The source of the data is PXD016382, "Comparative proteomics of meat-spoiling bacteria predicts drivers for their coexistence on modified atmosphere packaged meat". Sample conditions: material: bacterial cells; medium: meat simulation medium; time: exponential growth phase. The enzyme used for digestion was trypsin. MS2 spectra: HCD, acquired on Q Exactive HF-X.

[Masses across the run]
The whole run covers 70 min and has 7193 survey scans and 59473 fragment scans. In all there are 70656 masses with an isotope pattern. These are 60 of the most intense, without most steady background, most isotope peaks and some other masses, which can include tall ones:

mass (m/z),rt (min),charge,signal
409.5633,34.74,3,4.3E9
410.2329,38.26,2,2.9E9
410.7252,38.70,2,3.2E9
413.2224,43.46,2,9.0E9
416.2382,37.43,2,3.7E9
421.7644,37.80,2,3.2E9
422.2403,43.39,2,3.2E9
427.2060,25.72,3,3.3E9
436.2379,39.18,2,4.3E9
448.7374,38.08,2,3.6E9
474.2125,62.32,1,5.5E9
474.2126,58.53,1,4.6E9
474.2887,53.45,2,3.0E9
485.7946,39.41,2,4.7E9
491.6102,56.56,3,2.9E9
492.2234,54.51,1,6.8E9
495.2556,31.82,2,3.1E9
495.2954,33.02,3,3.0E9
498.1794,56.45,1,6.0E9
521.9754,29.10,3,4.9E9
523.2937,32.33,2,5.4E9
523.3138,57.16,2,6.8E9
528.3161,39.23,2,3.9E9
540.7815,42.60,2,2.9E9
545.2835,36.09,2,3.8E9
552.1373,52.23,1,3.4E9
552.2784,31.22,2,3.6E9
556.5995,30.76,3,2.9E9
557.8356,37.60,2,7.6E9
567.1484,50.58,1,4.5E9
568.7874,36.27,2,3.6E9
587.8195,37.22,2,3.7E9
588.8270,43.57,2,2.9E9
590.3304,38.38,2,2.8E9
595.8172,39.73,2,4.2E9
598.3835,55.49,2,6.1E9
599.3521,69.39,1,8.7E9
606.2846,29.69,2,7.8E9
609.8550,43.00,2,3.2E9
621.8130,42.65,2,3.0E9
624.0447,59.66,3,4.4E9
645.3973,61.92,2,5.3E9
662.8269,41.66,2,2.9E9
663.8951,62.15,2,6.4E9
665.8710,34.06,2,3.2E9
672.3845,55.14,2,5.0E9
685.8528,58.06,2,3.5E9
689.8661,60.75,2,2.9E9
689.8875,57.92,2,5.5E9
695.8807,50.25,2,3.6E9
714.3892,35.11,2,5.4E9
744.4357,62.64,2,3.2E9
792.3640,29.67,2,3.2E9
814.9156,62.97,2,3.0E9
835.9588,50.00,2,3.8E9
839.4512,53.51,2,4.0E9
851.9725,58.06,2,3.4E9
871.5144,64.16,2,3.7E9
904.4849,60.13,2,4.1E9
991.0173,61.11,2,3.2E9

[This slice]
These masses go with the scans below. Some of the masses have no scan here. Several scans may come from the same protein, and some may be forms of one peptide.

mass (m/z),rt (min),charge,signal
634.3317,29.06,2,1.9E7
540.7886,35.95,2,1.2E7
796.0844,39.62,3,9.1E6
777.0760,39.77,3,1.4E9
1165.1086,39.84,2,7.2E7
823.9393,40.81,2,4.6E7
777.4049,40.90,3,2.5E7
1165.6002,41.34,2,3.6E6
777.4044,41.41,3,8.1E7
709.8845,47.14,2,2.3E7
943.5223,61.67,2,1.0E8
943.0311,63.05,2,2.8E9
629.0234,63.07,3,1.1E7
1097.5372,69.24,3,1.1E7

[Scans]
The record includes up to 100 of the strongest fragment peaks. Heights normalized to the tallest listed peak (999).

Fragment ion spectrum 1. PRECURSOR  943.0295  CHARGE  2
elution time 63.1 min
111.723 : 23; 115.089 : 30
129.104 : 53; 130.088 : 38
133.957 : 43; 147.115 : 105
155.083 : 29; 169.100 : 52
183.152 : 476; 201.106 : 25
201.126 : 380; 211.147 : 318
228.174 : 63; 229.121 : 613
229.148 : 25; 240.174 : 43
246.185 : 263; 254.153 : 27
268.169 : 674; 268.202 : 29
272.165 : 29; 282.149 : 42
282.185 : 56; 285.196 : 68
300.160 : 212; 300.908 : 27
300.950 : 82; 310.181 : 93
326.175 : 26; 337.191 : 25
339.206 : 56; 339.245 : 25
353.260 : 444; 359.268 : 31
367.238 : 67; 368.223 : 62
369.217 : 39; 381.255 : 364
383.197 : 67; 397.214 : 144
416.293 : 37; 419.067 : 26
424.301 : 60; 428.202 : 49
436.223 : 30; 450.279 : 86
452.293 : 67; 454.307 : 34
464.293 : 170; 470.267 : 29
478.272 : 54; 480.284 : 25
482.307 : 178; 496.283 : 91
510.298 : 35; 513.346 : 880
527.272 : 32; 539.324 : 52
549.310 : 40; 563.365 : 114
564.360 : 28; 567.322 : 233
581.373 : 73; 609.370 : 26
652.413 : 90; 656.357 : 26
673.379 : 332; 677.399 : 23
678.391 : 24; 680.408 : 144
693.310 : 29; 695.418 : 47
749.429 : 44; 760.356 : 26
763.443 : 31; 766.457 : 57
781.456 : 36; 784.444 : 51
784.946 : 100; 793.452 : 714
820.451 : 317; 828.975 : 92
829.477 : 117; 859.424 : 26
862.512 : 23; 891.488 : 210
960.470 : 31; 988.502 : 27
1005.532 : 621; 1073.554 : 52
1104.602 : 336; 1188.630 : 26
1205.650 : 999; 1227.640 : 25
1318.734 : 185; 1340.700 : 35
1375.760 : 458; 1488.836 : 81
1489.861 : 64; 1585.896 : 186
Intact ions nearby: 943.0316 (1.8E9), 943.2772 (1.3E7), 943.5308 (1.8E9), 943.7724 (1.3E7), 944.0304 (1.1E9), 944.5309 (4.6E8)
First choice: DLAPLGITVNAFC[Carbamidomethyl]PGIVK (almost certain, 99%)
Peak assignments: y1 +K (147.115); y2 +V (246.185); y3 +I (359.268); y4 +G (416.293); y5 +P (513.346); y6 +C[Carbamidomethyl] (673.379); y7 +F (820.451); y8 +A (891.488); y9 +N (1005.532); y10 +V (1104.602); y11 +T (1205.650); y12 +I (1318.734); y13 +G (1375.760); y14 +L (1488.836); y15 +P (1585.896); y15++ (793.452); y16++ +A (828.975); b2 +DL (229.121); b3 +A (300.160); b4 +P (397.214); b5 +L (510.298); b6 +G (567.322); b7 +I (680.408); b8 +T (781.456); y1-H2O (129.104); y1-NH3 (130.088); y2-H2O (228.174); y6-NH3 (656.357); y9-NH3 (988.502); y11-NH3 (1188.630); y15-H2O++ (784.444); y15-NH3++ (784.946); b3-H2O (282.149); b6-H2O (549.310); b8-H2O (763.443); b9-H2O (862.512); a2 (201.126); a3 (272.165); a4 (369.217); a5 (482.307); a6 (539.324); a7 (652.413); int. PG (155.083); int. AP (169.100); int. PL-CO (183.152); int. PL (211.147); int. PLG (268.169); int. LAP (282.185); int. APLG (339.206); int. PGIV (367.238); int. PLGI (381.255); int. C[Carbamidomethyl]PGI (428.202); int. PLGITV (581.373); y16++ 13C (829.477)

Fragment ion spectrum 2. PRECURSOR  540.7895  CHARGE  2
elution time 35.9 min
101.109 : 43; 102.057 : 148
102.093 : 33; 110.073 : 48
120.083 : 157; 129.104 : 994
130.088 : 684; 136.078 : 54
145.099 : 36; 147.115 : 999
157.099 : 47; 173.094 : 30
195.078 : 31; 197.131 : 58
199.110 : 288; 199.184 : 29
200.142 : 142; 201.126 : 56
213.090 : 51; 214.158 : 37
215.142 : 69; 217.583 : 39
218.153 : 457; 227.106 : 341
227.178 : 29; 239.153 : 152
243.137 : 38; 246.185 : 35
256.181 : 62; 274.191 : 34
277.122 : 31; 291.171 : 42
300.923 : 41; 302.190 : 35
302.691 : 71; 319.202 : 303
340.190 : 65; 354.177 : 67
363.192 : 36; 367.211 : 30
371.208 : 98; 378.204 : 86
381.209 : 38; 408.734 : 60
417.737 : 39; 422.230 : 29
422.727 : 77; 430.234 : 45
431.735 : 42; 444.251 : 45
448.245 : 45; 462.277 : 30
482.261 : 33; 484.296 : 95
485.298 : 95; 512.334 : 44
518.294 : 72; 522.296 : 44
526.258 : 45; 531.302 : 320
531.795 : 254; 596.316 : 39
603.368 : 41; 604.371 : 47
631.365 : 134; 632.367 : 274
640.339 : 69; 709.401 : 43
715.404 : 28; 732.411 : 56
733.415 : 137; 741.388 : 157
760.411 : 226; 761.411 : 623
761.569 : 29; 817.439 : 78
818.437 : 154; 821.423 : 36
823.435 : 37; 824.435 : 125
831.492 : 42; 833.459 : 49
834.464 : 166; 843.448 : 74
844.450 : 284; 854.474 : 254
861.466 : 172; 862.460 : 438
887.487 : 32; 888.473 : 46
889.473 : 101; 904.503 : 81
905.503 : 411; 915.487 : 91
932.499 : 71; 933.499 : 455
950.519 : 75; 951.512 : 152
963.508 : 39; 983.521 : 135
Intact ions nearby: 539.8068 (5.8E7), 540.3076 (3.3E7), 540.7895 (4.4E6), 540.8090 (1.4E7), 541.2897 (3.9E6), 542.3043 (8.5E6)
First choice: PELTVYSGSK (almost certain, 99%)
Peak assignments: y1 +K (147.115); y3 +GS (291.171); y4 +S (378.204); y6 +VY (640.339); y7 +T (741.388); y8 +L (854.474); y9 +E (983.521); b2 +PE (227.106); b3 +L (340.190); y1-H2O (129.104); y1-NH3 (130.088); b5-H2O (522.296); a2 (199.110); immonium K (101.109); immonium E (102.057); immonium Y (136.078)

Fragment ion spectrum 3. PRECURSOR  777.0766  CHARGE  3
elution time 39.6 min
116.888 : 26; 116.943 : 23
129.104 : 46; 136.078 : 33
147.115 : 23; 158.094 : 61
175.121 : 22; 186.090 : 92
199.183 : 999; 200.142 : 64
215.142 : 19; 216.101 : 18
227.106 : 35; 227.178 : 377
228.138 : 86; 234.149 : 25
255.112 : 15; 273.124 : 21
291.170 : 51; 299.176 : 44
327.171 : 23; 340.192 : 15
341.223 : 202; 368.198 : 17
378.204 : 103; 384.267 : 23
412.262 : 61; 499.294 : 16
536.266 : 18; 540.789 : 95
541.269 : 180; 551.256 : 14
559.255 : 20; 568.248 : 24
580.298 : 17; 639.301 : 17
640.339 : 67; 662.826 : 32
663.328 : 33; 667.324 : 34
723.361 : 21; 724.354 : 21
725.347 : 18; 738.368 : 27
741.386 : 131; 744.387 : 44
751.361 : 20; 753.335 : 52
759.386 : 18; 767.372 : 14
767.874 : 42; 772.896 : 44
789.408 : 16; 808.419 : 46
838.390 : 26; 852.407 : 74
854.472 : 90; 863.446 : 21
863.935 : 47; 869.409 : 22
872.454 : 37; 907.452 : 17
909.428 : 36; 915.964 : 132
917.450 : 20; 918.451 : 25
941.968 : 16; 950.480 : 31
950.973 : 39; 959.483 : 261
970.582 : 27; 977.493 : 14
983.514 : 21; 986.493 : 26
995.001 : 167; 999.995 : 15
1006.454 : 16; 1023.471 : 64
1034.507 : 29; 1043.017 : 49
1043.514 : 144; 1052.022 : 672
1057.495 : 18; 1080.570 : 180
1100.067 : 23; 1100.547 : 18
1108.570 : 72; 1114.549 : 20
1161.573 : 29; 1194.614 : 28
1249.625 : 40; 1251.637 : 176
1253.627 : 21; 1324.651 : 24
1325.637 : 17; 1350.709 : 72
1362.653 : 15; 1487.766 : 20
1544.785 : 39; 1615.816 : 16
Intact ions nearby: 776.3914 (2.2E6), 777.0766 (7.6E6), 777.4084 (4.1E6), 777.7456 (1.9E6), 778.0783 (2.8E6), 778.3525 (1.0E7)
Against scan 2, this peptide measures about 1248.64 Da heavier. Recurring here: scan 2's y1, y3, y4, y6, y7, y8 and y9.
First choice: IINASSQAGHVGNPELTVYSGSK (almost certain, 99%)
Peak assignments: y1 +K (147.115); y2 +S (234.149); y3 +G (291.170); y4 +S (378.204); y5 +Y (541.269); y6 +V (640.339); y7 +T (741.386); y8 +L (854.472); y9 +E (983.514); y10 +P (1080.570); y10++ (540.789); y11 +N (1194.614); y12 +G (1251.637); y13 +V (1350.709); y14 +H (1487.766); y14++ (744.387); y15 +G (1544.785); y15++ (772.896); y16 +A (1615.816); y16++ (808.419); y17++ +Q (872.454); y18++ +S (915.964); y19++ +S (959.483); y20++ +A (995.001); y21++ +N (1052.022); y22++ +I (1108.570); b2 +II (227.178); b3 +N (341.223); b4 +A (412.262); b5 +S (499.294); b15++ (738.368); y1-H2O (129.104); y7-NH3 (724.354); y17-H2O++ (863.446); y17-NH3++ (863.935); y18-NH3++ (907.452); y19-H2O++ (950.480); y19-NH3++ (950.973); y20-NH3++ (986.493); y21-H2O++ (1043.017); y21-NH3++ (1043.514); a2 (199.183); a4 (384.267); int. NA-CO (158.094); int. NA (186.090); int. IN-CO (200.142); int. LT (215.142); int. SQ (216.101); int. PE (227.106); int. IN (228.138); int. NAS-H2O (255.112); int. NAS (273.124); int. INA (299.176); int. PEL (340.192); int. VGNP (368.198); immonium Y (136.078)

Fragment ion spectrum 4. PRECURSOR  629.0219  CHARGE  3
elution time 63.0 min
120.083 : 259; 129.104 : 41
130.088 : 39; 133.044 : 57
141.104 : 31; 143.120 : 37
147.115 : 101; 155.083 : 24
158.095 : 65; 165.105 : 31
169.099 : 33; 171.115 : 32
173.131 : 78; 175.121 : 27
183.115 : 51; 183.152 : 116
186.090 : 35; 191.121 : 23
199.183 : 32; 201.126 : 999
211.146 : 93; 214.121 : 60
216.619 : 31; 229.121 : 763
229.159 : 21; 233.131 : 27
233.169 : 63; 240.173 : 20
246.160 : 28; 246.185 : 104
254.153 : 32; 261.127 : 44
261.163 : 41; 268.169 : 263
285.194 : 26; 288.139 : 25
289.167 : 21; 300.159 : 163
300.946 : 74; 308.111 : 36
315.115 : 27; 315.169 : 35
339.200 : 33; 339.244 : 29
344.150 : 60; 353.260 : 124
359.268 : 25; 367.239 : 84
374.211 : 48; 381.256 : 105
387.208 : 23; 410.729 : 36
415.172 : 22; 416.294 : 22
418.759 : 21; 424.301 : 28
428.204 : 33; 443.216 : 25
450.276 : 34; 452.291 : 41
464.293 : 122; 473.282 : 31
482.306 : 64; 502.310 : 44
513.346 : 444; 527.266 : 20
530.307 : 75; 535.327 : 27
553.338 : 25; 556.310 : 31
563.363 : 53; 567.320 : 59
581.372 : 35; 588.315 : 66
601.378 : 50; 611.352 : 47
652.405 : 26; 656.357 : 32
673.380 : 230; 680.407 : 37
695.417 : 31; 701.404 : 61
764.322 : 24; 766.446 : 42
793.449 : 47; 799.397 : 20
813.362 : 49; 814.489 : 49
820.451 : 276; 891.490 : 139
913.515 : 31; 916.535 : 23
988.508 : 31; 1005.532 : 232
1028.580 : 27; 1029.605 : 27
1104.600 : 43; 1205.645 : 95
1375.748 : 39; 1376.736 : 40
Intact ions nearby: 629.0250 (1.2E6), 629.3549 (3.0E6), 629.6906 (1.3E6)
Same neutral mass as scan 1, at another charge and at about the same time. The peaks in common include scan 1's y6, y7, y8, y9, y10, y11, y13 and y15++.
First choice: DLAPLGITVNAFC[Carbamidomethyl]PGIVK (almost certain, 99%)
Peak assignments: y1 +K (147.115); y2 +V (246.185); y3 +I (359.268); y4 +G (416.294); y5 +P (513.346); y6 +C[Carbamidomethyl] (673.380); y7 +F (820.451); y7++ (410.729); y8 +A (891.490); y9 +N (1005.532); y10 +V (1104.600); y11 +T (1205.645); y13 +GI (1375.748); y15++ +PL (793.449); b2 +DL (229.121); b3 +A (300.159); b6 +PLG (567.320); b7 +I (680.407); y1-H2O (129.104); y1-NH3 (130.088); y2-NH3 (229.159); y6-NH3 (656.357); y9-NH3 (988.508); a2 (201.126); int. AP-CO (141.104); int. LG-CO (143.120); int. PG (155.083); int. NA-CO (158.095); int. AP (169.099); int. LG (171.115); int. PL-CO (183.152); int. NA (186.090); int. PL (211.146); int. VN (214.121); int. PLG (268.169); int. FC[Carbamidomethyl] (308.111); int. C[Carbamidomethyl]PG (315.115); int. TVN (315.169); int. PGIV (367.239); int. PLGI (381.256); int. C[Carbamidomethyl]PGI (428.204); int. PLGIT (482.306); int. PLGITV (581.372); immonium F (120.083); immonium C(cam) (133.044)

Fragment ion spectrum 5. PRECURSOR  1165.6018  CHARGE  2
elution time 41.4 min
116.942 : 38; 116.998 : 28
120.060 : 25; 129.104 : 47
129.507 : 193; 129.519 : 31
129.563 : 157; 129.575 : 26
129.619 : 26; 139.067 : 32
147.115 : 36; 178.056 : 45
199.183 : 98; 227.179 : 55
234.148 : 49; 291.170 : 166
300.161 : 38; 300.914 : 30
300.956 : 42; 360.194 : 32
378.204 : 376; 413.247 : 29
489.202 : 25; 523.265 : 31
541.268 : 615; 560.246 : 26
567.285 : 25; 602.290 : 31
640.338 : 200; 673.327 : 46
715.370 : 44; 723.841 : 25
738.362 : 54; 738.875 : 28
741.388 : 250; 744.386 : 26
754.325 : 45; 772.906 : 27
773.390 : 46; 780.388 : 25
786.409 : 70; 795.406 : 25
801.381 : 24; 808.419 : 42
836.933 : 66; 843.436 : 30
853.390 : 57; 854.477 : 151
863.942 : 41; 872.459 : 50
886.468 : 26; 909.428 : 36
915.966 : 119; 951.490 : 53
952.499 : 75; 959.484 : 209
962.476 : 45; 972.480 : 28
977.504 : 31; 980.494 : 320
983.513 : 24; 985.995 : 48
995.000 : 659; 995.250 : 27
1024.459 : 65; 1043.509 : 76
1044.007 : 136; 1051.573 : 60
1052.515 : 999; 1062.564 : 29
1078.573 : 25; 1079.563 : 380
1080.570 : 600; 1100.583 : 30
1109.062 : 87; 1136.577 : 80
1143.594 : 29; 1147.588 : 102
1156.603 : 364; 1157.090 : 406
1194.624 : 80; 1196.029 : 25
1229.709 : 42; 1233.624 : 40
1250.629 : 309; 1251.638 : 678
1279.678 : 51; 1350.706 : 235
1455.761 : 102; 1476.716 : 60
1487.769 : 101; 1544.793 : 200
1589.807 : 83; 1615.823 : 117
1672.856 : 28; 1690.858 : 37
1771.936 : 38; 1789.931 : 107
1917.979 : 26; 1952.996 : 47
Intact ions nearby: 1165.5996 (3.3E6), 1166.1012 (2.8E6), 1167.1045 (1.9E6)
Relative to scan 3, this peptide measures about 0.98 Da heavier. The peaks in common include scan 3's y14++, y15, y15++, y16, y16++, y18++, y19++ and y20++. Moved by the same mass, divided by the ion's charge: that scan's b4 to 413.247, b15++ to 738.875, y21++ to 1052.515, y22++ to 1109.062.
First choice: IIN[Deamidated]ASSQAGHVGNPELTVYSGSK (almost certain, 99%)
Peak assignments: y1 +K (147.115); y2 +S (234.148); y3 +G (291.170); y4 +S (378.204); y5 +Y (541.268); y6 +V (640.338); y7 +T (741.388); y8 +L (854.477); y9 +E (983.513); y10 +P (1080.570); y11 +N (1194.624); y12 +G (1251.638); y13 +V (1350.706); y14 +H (1487.769); y14++ (744.386); y15 +G (1544.793); y15++ (772.906); y16 +A (1615.823); y16++ (808.419); y18++ +SQ (915.966); y19++ +S (959.484); y20++ +A (995.000); y21++ +N[Deamidated] (1052.515); y22++ +I (1109.062); b2 +II (227.179); b4 +N[Deamidated]A (413.247); b7 +SSQ (715.370); b8 +A (786.409); b9 +G (843.436); b10 +H (980.494); b11 +V (1079.563); b12 +G (1136.577); b13 +N (1250.629); b15 +PE (1476.716); b15++ (738.875); b16 +L (1589.807); b16++ (795.406); b17 +T (1690.858); b18 +V (1789.931); b19 +Y (1952.996); y1-H2O (129.104); y4-H2O (360.194); y10-H2O (1062.564); y12-H2O (1233.624); y17-NH3++ (863.942); y20-H2O++ (985.995); y21-H2O++ (1043.509); y21-NH3++ (1044.007); b10-H2O (962.476); b17-H2O (1672.856); b17-H2O++ (836.933); b18-H2O (1771.936); b18-H2O++ (886.468); a2 (199.183); a10 (952.499); a11 (1051.573); prec-H2O++ (1156.603); prec-NH3++ (1157.090); int. IN[Deamidated]A (300.161)

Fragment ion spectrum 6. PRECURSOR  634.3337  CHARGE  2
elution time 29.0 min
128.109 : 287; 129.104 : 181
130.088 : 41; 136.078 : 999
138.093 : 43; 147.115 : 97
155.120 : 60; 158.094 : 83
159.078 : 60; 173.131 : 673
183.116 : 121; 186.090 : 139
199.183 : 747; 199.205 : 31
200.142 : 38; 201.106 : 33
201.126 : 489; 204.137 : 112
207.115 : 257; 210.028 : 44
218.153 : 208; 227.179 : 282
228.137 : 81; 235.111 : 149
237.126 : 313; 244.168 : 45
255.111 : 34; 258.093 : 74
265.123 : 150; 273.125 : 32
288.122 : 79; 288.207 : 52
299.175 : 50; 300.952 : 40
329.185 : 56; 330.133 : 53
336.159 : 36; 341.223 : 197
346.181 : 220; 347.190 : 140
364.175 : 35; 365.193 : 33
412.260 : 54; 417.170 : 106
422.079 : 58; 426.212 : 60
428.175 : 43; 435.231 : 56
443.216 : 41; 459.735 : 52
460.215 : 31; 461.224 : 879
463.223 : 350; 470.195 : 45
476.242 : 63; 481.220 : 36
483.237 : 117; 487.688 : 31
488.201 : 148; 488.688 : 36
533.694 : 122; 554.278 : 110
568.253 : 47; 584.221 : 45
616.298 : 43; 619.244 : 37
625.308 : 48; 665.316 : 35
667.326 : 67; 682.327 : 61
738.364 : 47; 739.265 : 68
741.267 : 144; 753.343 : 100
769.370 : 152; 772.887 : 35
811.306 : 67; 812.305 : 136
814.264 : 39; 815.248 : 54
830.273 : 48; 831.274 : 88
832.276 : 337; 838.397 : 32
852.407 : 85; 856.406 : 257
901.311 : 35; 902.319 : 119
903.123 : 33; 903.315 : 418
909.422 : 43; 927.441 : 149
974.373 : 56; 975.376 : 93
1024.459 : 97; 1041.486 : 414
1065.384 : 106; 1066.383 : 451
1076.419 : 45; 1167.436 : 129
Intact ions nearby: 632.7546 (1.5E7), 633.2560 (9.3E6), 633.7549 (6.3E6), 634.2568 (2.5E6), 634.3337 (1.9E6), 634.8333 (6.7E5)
Compared with scan 3, this peptide measures about 1061.56 Da lighter. The peaks in common include that scan's b2, b3 and b4. Shifted by that mass: scan 3's y14 to 426.212 (y4 here), y15 to 483.237 (y5 here).
First choice: IINASSQAGHVGN (almost certain, 99%)
Peak assignments: y4 (426.212); y5 +G (483.237); y6 +A (554.278); y8 +SQ (769.370); y9 +S (856.406); y10 +A (927.441); y11 +N (1041.486); b2 +II (227.179); b3 +N (341.223); b4 +A (412.260); y7-NH3 (665.316); y9-H2O (838.397); y10-H2O (909.422); y11-NH3 (1024.459); a2 (199.183); int. NAS-H2O (255.111); int. NAS (273.125); int. INA (299.175)

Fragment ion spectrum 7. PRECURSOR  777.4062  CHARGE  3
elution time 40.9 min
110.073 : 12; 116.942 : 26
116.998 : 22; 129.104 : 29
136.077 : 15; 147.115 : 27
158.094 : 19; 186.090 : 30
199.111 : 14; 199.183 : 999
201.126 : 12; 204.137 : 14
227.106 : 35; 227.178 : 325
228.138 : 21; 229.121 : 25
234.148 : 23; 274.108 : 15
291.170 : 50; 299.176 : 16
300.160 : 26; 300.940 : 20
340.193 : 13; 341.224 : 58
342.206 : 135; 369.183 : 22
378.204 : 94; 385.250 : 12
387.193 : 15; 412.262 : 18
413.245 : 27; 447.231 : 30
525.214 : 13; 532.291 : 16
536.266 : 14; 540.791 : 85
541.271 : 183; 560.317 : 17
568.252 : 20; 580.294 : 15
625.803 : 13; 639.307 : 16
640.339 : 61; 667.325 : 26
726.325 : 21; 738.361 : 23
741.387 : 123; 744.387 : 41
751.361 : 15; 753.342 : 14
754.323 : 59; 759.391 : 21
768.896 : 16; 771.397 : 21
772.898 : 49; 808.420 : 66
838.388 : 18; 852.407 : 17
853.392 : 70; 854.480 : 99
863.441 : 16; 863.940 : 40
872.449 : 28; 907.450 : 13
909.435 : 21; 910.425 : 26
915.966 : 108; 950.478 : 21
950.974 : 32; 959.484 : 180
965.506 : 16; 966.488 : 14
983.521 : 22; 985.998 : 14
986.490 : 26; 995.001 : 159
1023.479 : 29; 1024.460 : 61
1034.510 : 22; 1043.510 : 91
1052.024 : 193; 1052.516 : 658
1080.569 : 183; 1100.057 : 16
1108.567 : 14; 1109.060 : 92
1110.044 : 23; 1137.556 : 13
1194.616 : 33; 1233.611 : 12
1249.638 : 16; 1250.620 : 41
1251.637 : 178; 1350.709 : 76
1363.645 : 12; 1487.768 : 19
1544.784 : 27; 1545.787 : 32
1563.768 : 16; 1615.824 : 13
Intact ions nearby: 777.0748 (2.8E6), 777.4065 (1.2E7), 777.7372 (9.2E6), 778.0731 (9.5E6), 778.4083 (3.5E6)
Same neutral mass as scan 5, in a different charge state. The peaks in common include that scan's y15++, y16, y16++, y18++, y19++, y20++, y21++ and y22++.
First choice: IIN[Deamidated]ASSQAGHVGNPELTVYSGSK (highly likely, 85%); or IINASSQAGHVGNPELTVYSGSK as its M+1 isotope (less likely, 15%)
Peak assignments (first sequence): y1 +K (147.115); y2 +S (234.148); y3 +G (291.170); y4 +S (378.204); y5 +Y (541.271); y6 +V (640.339); y7 +T (741.387); y8 +L (854.480); y9 +E (983.521); y10 +P (1080.569); y10++ (540.791); y11 +N (1194.616); y12 +G (1251.637); y13 +V (1350.709); y14 +H (1487.768); y14++ (744.387); y15 +G (1544.784); y15++ (772.898); y16 +A (1615.824); y16++ (808.420); y17++ +Q (872.449); y18++ +S (915.966); y19++ +S (959.484); y20++ +A (995.001); y21++ +N[Deamidated] (1052.516); y22++ +I (1109.060); b2 +II (227.178); b3 +N[Deamidated] (342.206); b4 +A (413.245); b13 (1250.620); y1-H2O (129.104); y9-H2O (965.506); y9-NH3 (966.488); y17-H2O++ (863.441); y17-NH3++ (863.940); y18-NH3++ (907.450); y19-H2O++ (950.478); y19-NH3++ (950.974); y20-H2O++ (985.998); y20-NH3++ (986.490); y21-H2O++ (1043.510); y22-H2O++ (1100.057); b13-NH3 (1233.611); a2 (199.183); a4 (385.250); prec-H2O+++ (771.397); int. PE-CO (199.111); int. TV (201.126); int. PE (227.106); int. IN[Deamidated] (229.121); int. N[Deamidated]AS (274.108); int. IN[Deamidated]A (300.160); int. PEL (340.193); int. IN[Deamidated]AS (387.193); immonium H (110.073); immonium Y (136.077); y15 13C (1545.787)

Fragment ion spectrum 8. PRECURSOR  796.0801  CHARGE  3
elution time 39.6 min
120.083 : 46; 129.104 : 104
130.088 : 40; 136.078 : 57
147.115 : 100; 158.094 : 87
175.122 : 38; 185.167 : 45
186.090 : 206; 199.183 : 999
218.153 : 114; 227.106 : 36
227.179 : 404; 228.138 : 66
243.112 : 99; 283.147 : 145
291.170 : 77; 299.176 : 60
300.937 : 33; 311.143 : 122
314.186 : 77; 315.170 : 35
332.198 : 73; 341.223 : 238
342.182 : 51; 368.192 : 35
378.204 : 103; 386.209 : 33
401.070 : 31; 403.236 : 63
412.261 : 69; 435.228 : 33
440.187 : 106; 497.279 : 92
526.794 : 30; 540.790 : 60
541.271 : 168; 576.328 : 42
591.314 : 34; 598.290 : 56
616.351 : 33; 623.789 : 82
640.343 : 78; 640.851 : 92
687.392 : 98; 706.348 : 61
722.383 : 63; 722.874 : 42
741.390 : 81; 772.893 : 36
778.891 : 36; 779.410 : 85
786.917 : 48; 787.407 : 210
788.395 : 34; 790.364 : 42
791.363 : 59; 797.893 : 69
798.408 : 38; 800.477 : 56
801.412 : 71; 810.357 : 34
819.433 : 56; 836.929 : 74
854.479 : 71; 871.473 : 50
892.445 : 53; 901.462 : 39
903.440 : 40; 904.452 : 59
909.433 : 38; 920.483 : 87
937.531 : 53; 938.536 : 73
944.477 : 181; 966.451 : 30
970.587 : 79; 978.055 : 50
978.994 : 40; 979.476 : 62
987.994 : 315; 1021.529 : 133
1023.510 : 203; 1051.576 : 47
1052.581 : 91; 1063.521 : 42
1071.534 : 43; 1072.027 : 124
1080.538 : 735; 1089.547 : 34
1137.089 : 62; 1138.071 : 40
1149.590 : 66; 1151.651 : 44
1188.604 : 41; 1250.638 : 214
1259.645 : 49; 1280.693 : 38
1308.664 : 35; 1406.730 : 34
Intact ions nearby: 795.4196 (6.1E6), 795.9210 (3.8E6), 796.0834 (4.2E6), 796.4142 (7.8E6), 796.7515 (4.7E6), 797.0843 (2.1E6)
First choice: IINASSQAGH[Carbamidomethyl]VGNPELTVYSGSK (about even, 45%)
Peak assignments: y1 +K (147.115); y3 +GS (291.170); y4 +S (378.204); y5 +Y (541.271); y6 +V (640.343); y7 +T (741.390); y8 +L (854.479); y10++ +PE (540.790); y14++ (772.893); y15++ +G (801.412); y16++ +A (836.929); y18++ +SQ (944.477); y19++ +S (987.994); y20++ +A (1023.510); y21++ +N (1080.538); b2 +II (227.179); b3 +N (341.223); b4 +A (412.261); y1-H2O (129.104); y1-NH3 (130.088); y17-NH3++ (892.445); y19-H2O++ (978.994); y19-NH3++ (979.476); y21-H2O++ (1071.534); y21-NH3++ (1072.027); a2 (199.183); int. NA-CO (158.094); int. NA (186.090); int. PE (227.106); int. IN (228.138); int. INA (299.176); int. INAS (386.209); immonium Y (136.078)

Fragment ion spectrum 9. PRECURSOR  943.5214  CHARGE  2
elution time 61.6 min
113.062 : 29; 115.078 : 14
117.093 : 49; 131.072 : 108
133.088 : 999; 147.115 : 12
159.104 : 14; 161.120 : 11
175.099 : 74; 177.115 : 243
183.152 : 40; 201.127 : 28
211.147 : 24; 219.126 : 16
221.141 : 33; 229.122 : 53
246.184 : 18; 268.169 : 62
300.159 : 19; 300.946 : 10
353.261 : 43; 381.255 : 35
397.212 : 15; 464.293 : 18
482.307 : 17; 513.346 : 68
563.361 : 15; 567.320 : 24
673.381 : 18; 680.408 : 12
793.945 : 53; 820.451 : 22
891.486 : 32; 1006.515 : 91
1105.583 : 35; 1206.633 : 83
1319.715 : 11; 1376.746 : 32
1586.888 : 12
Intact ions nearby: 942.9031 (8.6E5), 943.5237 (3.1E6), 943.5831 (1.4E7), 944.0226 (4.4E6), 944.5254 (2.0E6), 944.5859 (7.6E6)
Relative to scan 1, the neutral mass is about 0.98 Da heavier. Shared peaks include that scan's b6, b7, y1, y2, y5, y6, y7 and y8. Moved by the same mass: that scan's y9 to 1006.515, y10 to 1105.583, y11 to 1206.633, y12 to 1319.715, y13 to 1376.746.
First choice: DLAPLGITVN[Deamidated]AFC[Carbamidomethyl]PGIVK (almost certain, 99%)
Peak assignments: y1 +K (147.115); y2 +V (246.184); y5 +PGI (513.346); y6 +C[Carbamidomethyl] (673.381); y7 +F (820.451); y8 +A (891.486); y9 +N[Deamidated] (1006.515); y10 +V (1105.583); y11 +T (1206.633); y12 +I (1319.715); y13 +G (1376.746); y15 +PL (1586.888); y15++ (793.945); b2 +DL (229.122); b3 +A (300.159); b4 +P (397.212); b6 +LG (567.320); b7 +I (680.408); a2 (201.127); int. PLG (268.169); int. PLGI (381.255); int. PLGIT (482.307)

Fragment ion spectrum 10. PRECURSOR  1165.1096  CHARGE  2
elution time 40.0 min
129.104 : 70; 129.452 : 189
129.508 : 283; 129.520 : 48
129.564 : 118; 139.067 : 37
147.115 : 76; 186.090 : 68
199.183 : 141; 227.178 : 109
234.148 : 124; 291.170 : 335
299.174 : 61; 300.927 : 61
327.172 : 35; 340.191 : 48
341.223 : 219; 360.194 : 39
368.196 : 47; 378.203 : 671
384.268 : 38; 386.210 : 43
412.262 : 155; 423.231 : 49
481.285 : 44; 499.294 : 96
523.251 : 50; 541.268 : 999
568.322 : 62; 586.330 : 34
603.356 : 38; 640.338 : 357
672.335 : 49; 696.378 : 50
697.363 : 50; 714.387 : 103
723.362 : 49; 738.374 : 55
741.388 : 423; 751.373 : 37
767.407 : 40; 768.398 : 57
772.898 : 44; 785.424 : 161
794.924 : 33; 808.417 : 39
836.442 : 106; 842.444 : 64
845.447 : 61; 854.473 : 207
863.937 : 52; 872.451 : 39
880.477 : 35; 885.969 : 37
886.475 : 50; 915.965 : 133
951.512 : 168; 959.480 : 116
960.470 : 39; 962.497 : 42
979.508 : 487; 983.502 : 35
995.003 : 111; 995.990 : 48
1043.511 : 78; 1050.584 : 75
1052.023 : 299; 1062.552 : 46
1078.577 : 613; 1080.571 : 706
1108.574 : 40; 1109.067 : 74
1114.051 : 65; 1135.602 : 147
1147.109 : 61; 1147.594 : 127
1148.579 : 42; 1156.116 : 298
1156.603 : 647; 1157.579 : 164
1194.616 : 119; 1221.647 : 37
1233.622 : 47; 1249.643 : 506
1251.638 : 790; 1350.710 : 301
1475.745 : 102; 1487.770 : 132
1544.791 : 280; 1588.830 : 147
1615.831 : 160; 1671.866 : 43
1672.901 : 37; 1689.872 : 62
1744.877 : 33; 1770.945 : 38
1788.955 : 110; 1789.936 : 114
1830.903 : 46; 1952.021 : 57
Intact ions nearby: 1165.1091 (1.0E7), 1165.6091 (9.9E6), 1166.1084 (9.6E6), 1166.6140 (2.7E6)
Same neutral mass as scan 3, in a different charge state and at about the same time. Recurring here: that scan's y16, y16++, y17++, y18++, y19++, y20++, y21++ and y22++.
First choice: IINASSQAGHVGNPELTVYSGSK (almost certain, 99%)
Peak assignments: y1 +K (147.115); y2 +S (234.148); y3 +G (291.170); y4 +S (378.203); y5 +Y (541.268); y6 +V (640.338); y7 +T (741.388); y8 +L (854.473); y10 +PE (1080.571); y11 +N (1194.616); y12 +G (1251.638); y13 +V (1350.710); y14 +H (1487.770); y15 +G (1544.791); y15++ (772.898); y16 +A (1615.831); y16++ (808.417); y17++ +Q (872.451); y18++ +S (915.965); y19++ +S (959.480); y20++ +A (995.003); y21++ +N (1052.023); y22++ +I (1108.574); b2 +II (227.178); b3 +N (341.223); b4 +A (412.262); b5 +S (499.294); b6 +S (586.330); b7 +Q (714.387); b8 +A (785.424); b9 +G (842.444); b10 +H (979.508); b11 +V (1078.577); b12 +G (1135.602); b13 +N (1249.643); b15 +PE (1475.745); b15++ (738.374); b16 +L (1588.830); b16++ (794.924); b17 +T (1689.872); b17++ (845.447); b18 +V (1788.955); b19 +Y (1952.021); y1-H2O (129.104); y4-H2O (360.194); y10-H2O (1062.552); y12-H2O (1233.622); y17-NH3++ (863.937); y21-NH3++ (1043.511); b5-H2O (481.285); b6-H2O (568.322); b7-H2O (696.378); b7-NH3 (697.363); b8-NH3 (768.398); b17-H2O (1671.866); b17-H2O++ (836.442); b18-H2O (1770.945); b18-H2O++ (885.969); a2 (199.183); a4 (384.268); a10 (951.512); a11 (1050.584); a13 (1221.647); prec-NH3++ (1156.603); int. NA (186.090); int. INA (299.174); int. PEL (340.191); int. VGNP (368.196); int. INAS (386.210); b18-H2O++ 13C (886.475); y22++ 13C (1109.067)

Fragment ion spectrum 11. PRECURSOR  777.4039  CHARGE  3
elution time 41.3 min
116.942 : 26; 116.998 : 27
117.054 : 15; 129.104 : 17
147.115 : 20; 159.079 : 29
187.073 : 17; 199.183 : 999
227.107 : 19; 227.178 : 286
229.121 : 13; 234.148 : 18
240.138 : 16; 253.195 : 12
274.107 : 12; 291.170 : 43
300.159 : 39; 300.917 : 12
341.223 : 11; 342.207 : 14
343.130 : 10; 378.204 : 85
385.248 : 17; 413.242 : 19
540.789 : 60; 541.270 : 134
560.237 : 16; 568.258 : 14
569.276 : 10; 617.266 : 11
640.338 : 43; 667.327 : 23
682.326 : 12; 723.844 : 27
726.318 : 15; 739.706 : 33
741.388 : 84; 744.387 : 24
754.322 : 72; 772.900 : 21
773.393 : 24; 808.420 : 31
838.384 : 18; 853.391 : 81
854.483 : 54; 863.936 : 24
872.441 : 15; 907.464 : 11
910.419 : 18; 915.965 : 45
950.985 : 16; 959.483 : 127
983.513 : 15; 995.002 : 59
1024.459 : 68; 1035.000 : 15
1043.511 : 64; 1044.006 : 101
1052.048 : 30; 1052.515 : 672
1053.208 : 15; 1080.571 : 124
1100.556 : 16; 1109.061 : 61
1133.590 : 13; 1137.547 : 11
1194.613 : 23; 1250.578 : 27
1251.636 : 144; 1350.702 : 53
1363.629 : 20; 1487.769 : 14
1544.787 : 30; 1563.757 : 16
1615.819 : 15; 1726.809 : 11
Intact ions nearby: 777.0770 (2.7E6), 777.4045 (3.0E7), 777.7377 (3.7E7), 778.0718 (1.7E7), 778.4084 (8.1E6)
The same neutral mass as scan 5, at another charge and at about the same time. The peaks in common include scan 5's y15++, y16, y16++, y18++, y19++, y20++, y21++ and y22++.
First choice: IIN[Deamidated]ASSQAGHVGNPELTVYSGSK (almost certain, 99%)
Peak assignments: y1 +K (147.115); y2 +S (234.148); y3 +G (291.170); y4 +S (378.204); y5 +Y (541.270); y6 +V (640.338); y7 +T (741.388); y9 +EL (983.513); y10 +P (1080.571); y10++ (540.789); y11 +N (1194.613); y12 +G (1251.636); y13 +V (1350.702); y14 +H (1487.769); y14++ (744.387); y15 +G (1544.787); y15++ (772.900); y16 +A (1615.819); y16++ (808.420); y17++ +Q (872.441); y18++ +S (915.965); y19++ +S (959.483); y20++ +A (995.002); y21++ +N[Deamidated] (1052.515); y22++ +I (1109.061); y22+++ (739.706); b2 +II (227.178); b3 +N[Deamidated] (342.207); b4 +A (413.242); y1-H2O (129.104); y17-NH3++ (863.936); y21-H2O++ (1043.511); y21-NH3++ (1044.006); a2 (199.183); a4 (385.248); int. AS (159.079); int. N[Deamidated]A (187.073); int. PE (227.107); int. IN[Deamidated] (229.121); int. N[Deamidated]AS (274.107); int. IN[Deamidated]A (300.159)

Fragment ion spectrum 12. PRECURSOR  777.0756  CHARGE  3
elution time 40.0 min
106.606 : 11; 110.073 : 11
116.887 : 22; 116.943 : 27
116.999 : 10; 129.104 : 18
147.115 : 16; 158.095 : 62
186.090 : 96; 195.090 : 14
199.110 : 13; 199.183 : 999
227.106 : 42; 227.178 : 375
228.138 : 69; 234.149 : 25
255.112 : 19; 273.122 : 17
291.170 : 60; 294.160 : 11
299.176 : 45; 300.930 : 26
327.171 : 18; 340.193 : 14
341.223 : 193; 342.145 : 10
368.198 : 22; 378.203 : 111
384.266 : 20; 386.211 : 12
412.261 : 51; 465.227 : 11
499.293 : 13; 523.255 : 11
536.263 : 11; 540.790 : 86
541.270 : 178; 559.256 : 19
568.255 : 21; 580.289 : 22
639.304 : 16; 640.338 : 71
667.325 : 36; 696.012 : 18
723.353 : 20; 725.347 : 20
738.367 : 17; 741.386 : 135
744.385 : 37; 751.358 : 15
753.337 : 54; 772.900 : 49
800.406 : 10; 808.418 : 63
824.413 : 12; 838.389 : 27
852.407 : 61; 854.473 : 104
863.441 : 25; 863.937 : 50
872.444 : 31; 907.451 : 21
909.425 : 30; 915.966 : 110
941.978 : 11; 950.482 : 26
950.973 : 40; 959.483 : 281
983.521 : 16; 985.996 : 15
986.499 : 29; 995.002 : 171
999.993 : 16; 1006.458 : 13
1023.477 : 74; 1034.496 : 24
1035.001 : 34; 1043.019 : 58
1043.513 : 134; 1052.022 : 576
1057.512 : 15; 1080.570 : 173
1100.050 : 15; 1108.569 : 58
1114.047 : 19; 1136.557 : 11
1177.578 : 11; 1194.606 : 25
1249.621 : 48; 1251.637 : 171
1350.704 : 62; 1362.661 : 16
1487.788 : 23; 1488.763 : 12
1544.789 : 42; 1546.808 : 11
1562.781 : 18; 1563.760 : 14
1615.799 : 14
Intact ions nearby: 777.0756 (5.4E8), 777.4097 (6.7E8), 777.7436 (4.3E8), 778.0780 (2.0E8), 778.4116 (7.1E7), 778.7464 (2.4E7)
The same neutral mass as scan 10, in a different charge state and at about the same time. The peaks in common include scan 10's y15++, y16++, y17++, y18++, y19++, y20++, y21++ and y22++.
First choice: IINASSQAGHVGNPELTVYSGSK (almost certain, 99%)
Peak assignments: y1 +K (147.115); y2 +S (234.149); y3 +G (291.170); y4 +S (378.203); y5 +Y (541.270); y6 +V (640.338); y7 +T (741.386); y8 +L (854.473); y9 +E (983.521); y10 +P (1080.570); y10++ (540.790); y11 +N (1194.606); y12 +G (1251.637); y13 +V (1350.704); y14++ +H (744.385); y15 +G (1544.789); y15++ (772.900); y16++ +A (808.418); y17++ +Q (872.444); y18++ +S (915.966); y19++ +S (959.483); y20++ +A (995.002); y21++ +N (1052.022); y22++ +I (1108.569); b2 +II (227.178); b3 +N (341.223); b4 +A (412.261); b5 +S (499.293); b15++ (738.367); y1-H2O (129.104); y5-H2O (523.255); y11-NH3 (1177.578); y17-H2O++ (863.441); y17-NH3++ (863.937); y18-NH3++ (907.451); y19-H2O++ (950.482); y19-NH3++ (950.973); y20-H2O++ (985.996); y21-H2O++ (1043.019); y21-NH3++ (1043.513); y22-NH3++ (1100.050); a2 (199.183); a4 (384.266); int. NA-CO (158.095); int. NA (186.090); int. GH (195.090); int. PE-CO (199.110); int. PE (227.106); int. IN (228.138); int. NAS-H2O (255.112); int. NAS (273.122); int. GHV (294.160); int. INA (299.176); int. PEL (340.193); int. VGNP (368.198); int. INAS (386.211); immonium H (110.073); y20-H2O++ 13C (986.499)

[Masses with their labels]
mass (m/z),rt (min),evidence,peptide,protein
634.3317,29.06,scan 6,IINASSQAGHVGN,diacetyl reductase [(S)-acetoin forming] (A0A7Z8CZS2)
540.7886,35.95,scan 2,PELTVYSGSK,diacetyl reductase [(S)-acetoin forming] (A0A7Z8CZS2)
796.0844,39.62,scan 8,IINASSQAGH[Carbamidomethyl]VGNPELTVYSGSK (only a guess),"diacetyl reductase [(S)-acetoin forming] (A0A7Z8CZS2), if the peptide is right"
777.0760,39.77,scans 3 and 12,IINASSQAGHVGNPELTVYSGSK,diacetyl reductase [(S)-acetoin forming] (A0A7Z8CZS2)
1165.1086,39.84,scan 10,IINASSQAGHVGNPELTVYSGSK,diacetyl reductase [(S)-acetoin forming] (A0A7Z8CZS2)
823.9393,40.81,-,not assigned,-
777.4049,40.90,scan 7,IIN[Deamidated]ASSQAGHVGNPELTVYSGSK,diacetyl reductase [(S)-acetoin forming] (A0A7Z8CZS2)
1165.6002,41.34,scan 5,IIN[Deamidated]ASSQAGHVGNPELTVYSGSK,diacetyl reductase [(S)-acetoin forming] (A0A7Z8CZS2)
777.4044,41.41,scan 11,IIN[Deamidated]ASSQAGHVGNPELTVYSGSK,diacetyl reductase [(S)-acetoin forming] (A0A7Z8CZS2)
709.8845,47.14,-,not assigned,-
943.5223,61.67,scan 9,DLAPLGITVN[Deamidated]AFC[Carbamidomethyl]PGIVK,diacetyl reductase [(S)-acetoin forming] (A0A7Z8CZS2)
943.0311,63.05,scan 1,DLAPLGITVNAFC[Carbamidomethyl]PGIVK,diacetyl reductase [(S)-acetoin forming] (A0A7Z8CZS2)
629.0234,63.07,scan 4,DLAPLGITVNAFC[Carbamidomethyl]PGIVK,diacetyl reductase [(S)-acetoin forming] (A0A7Z8CZS2)
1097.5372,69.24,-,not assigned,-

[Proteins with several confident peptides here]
- Scans 1, 2, 3, 4, 5, 6, 7, 9, 10, 11 and 12: 4 peptides of diacetyl reductase [(S)-acetoin forming] (CKN69_03125, A0A7Z8CZS2). These scans cover residues 138-160 and 173-190 of its 260 residues. Scan 8 may belong here too.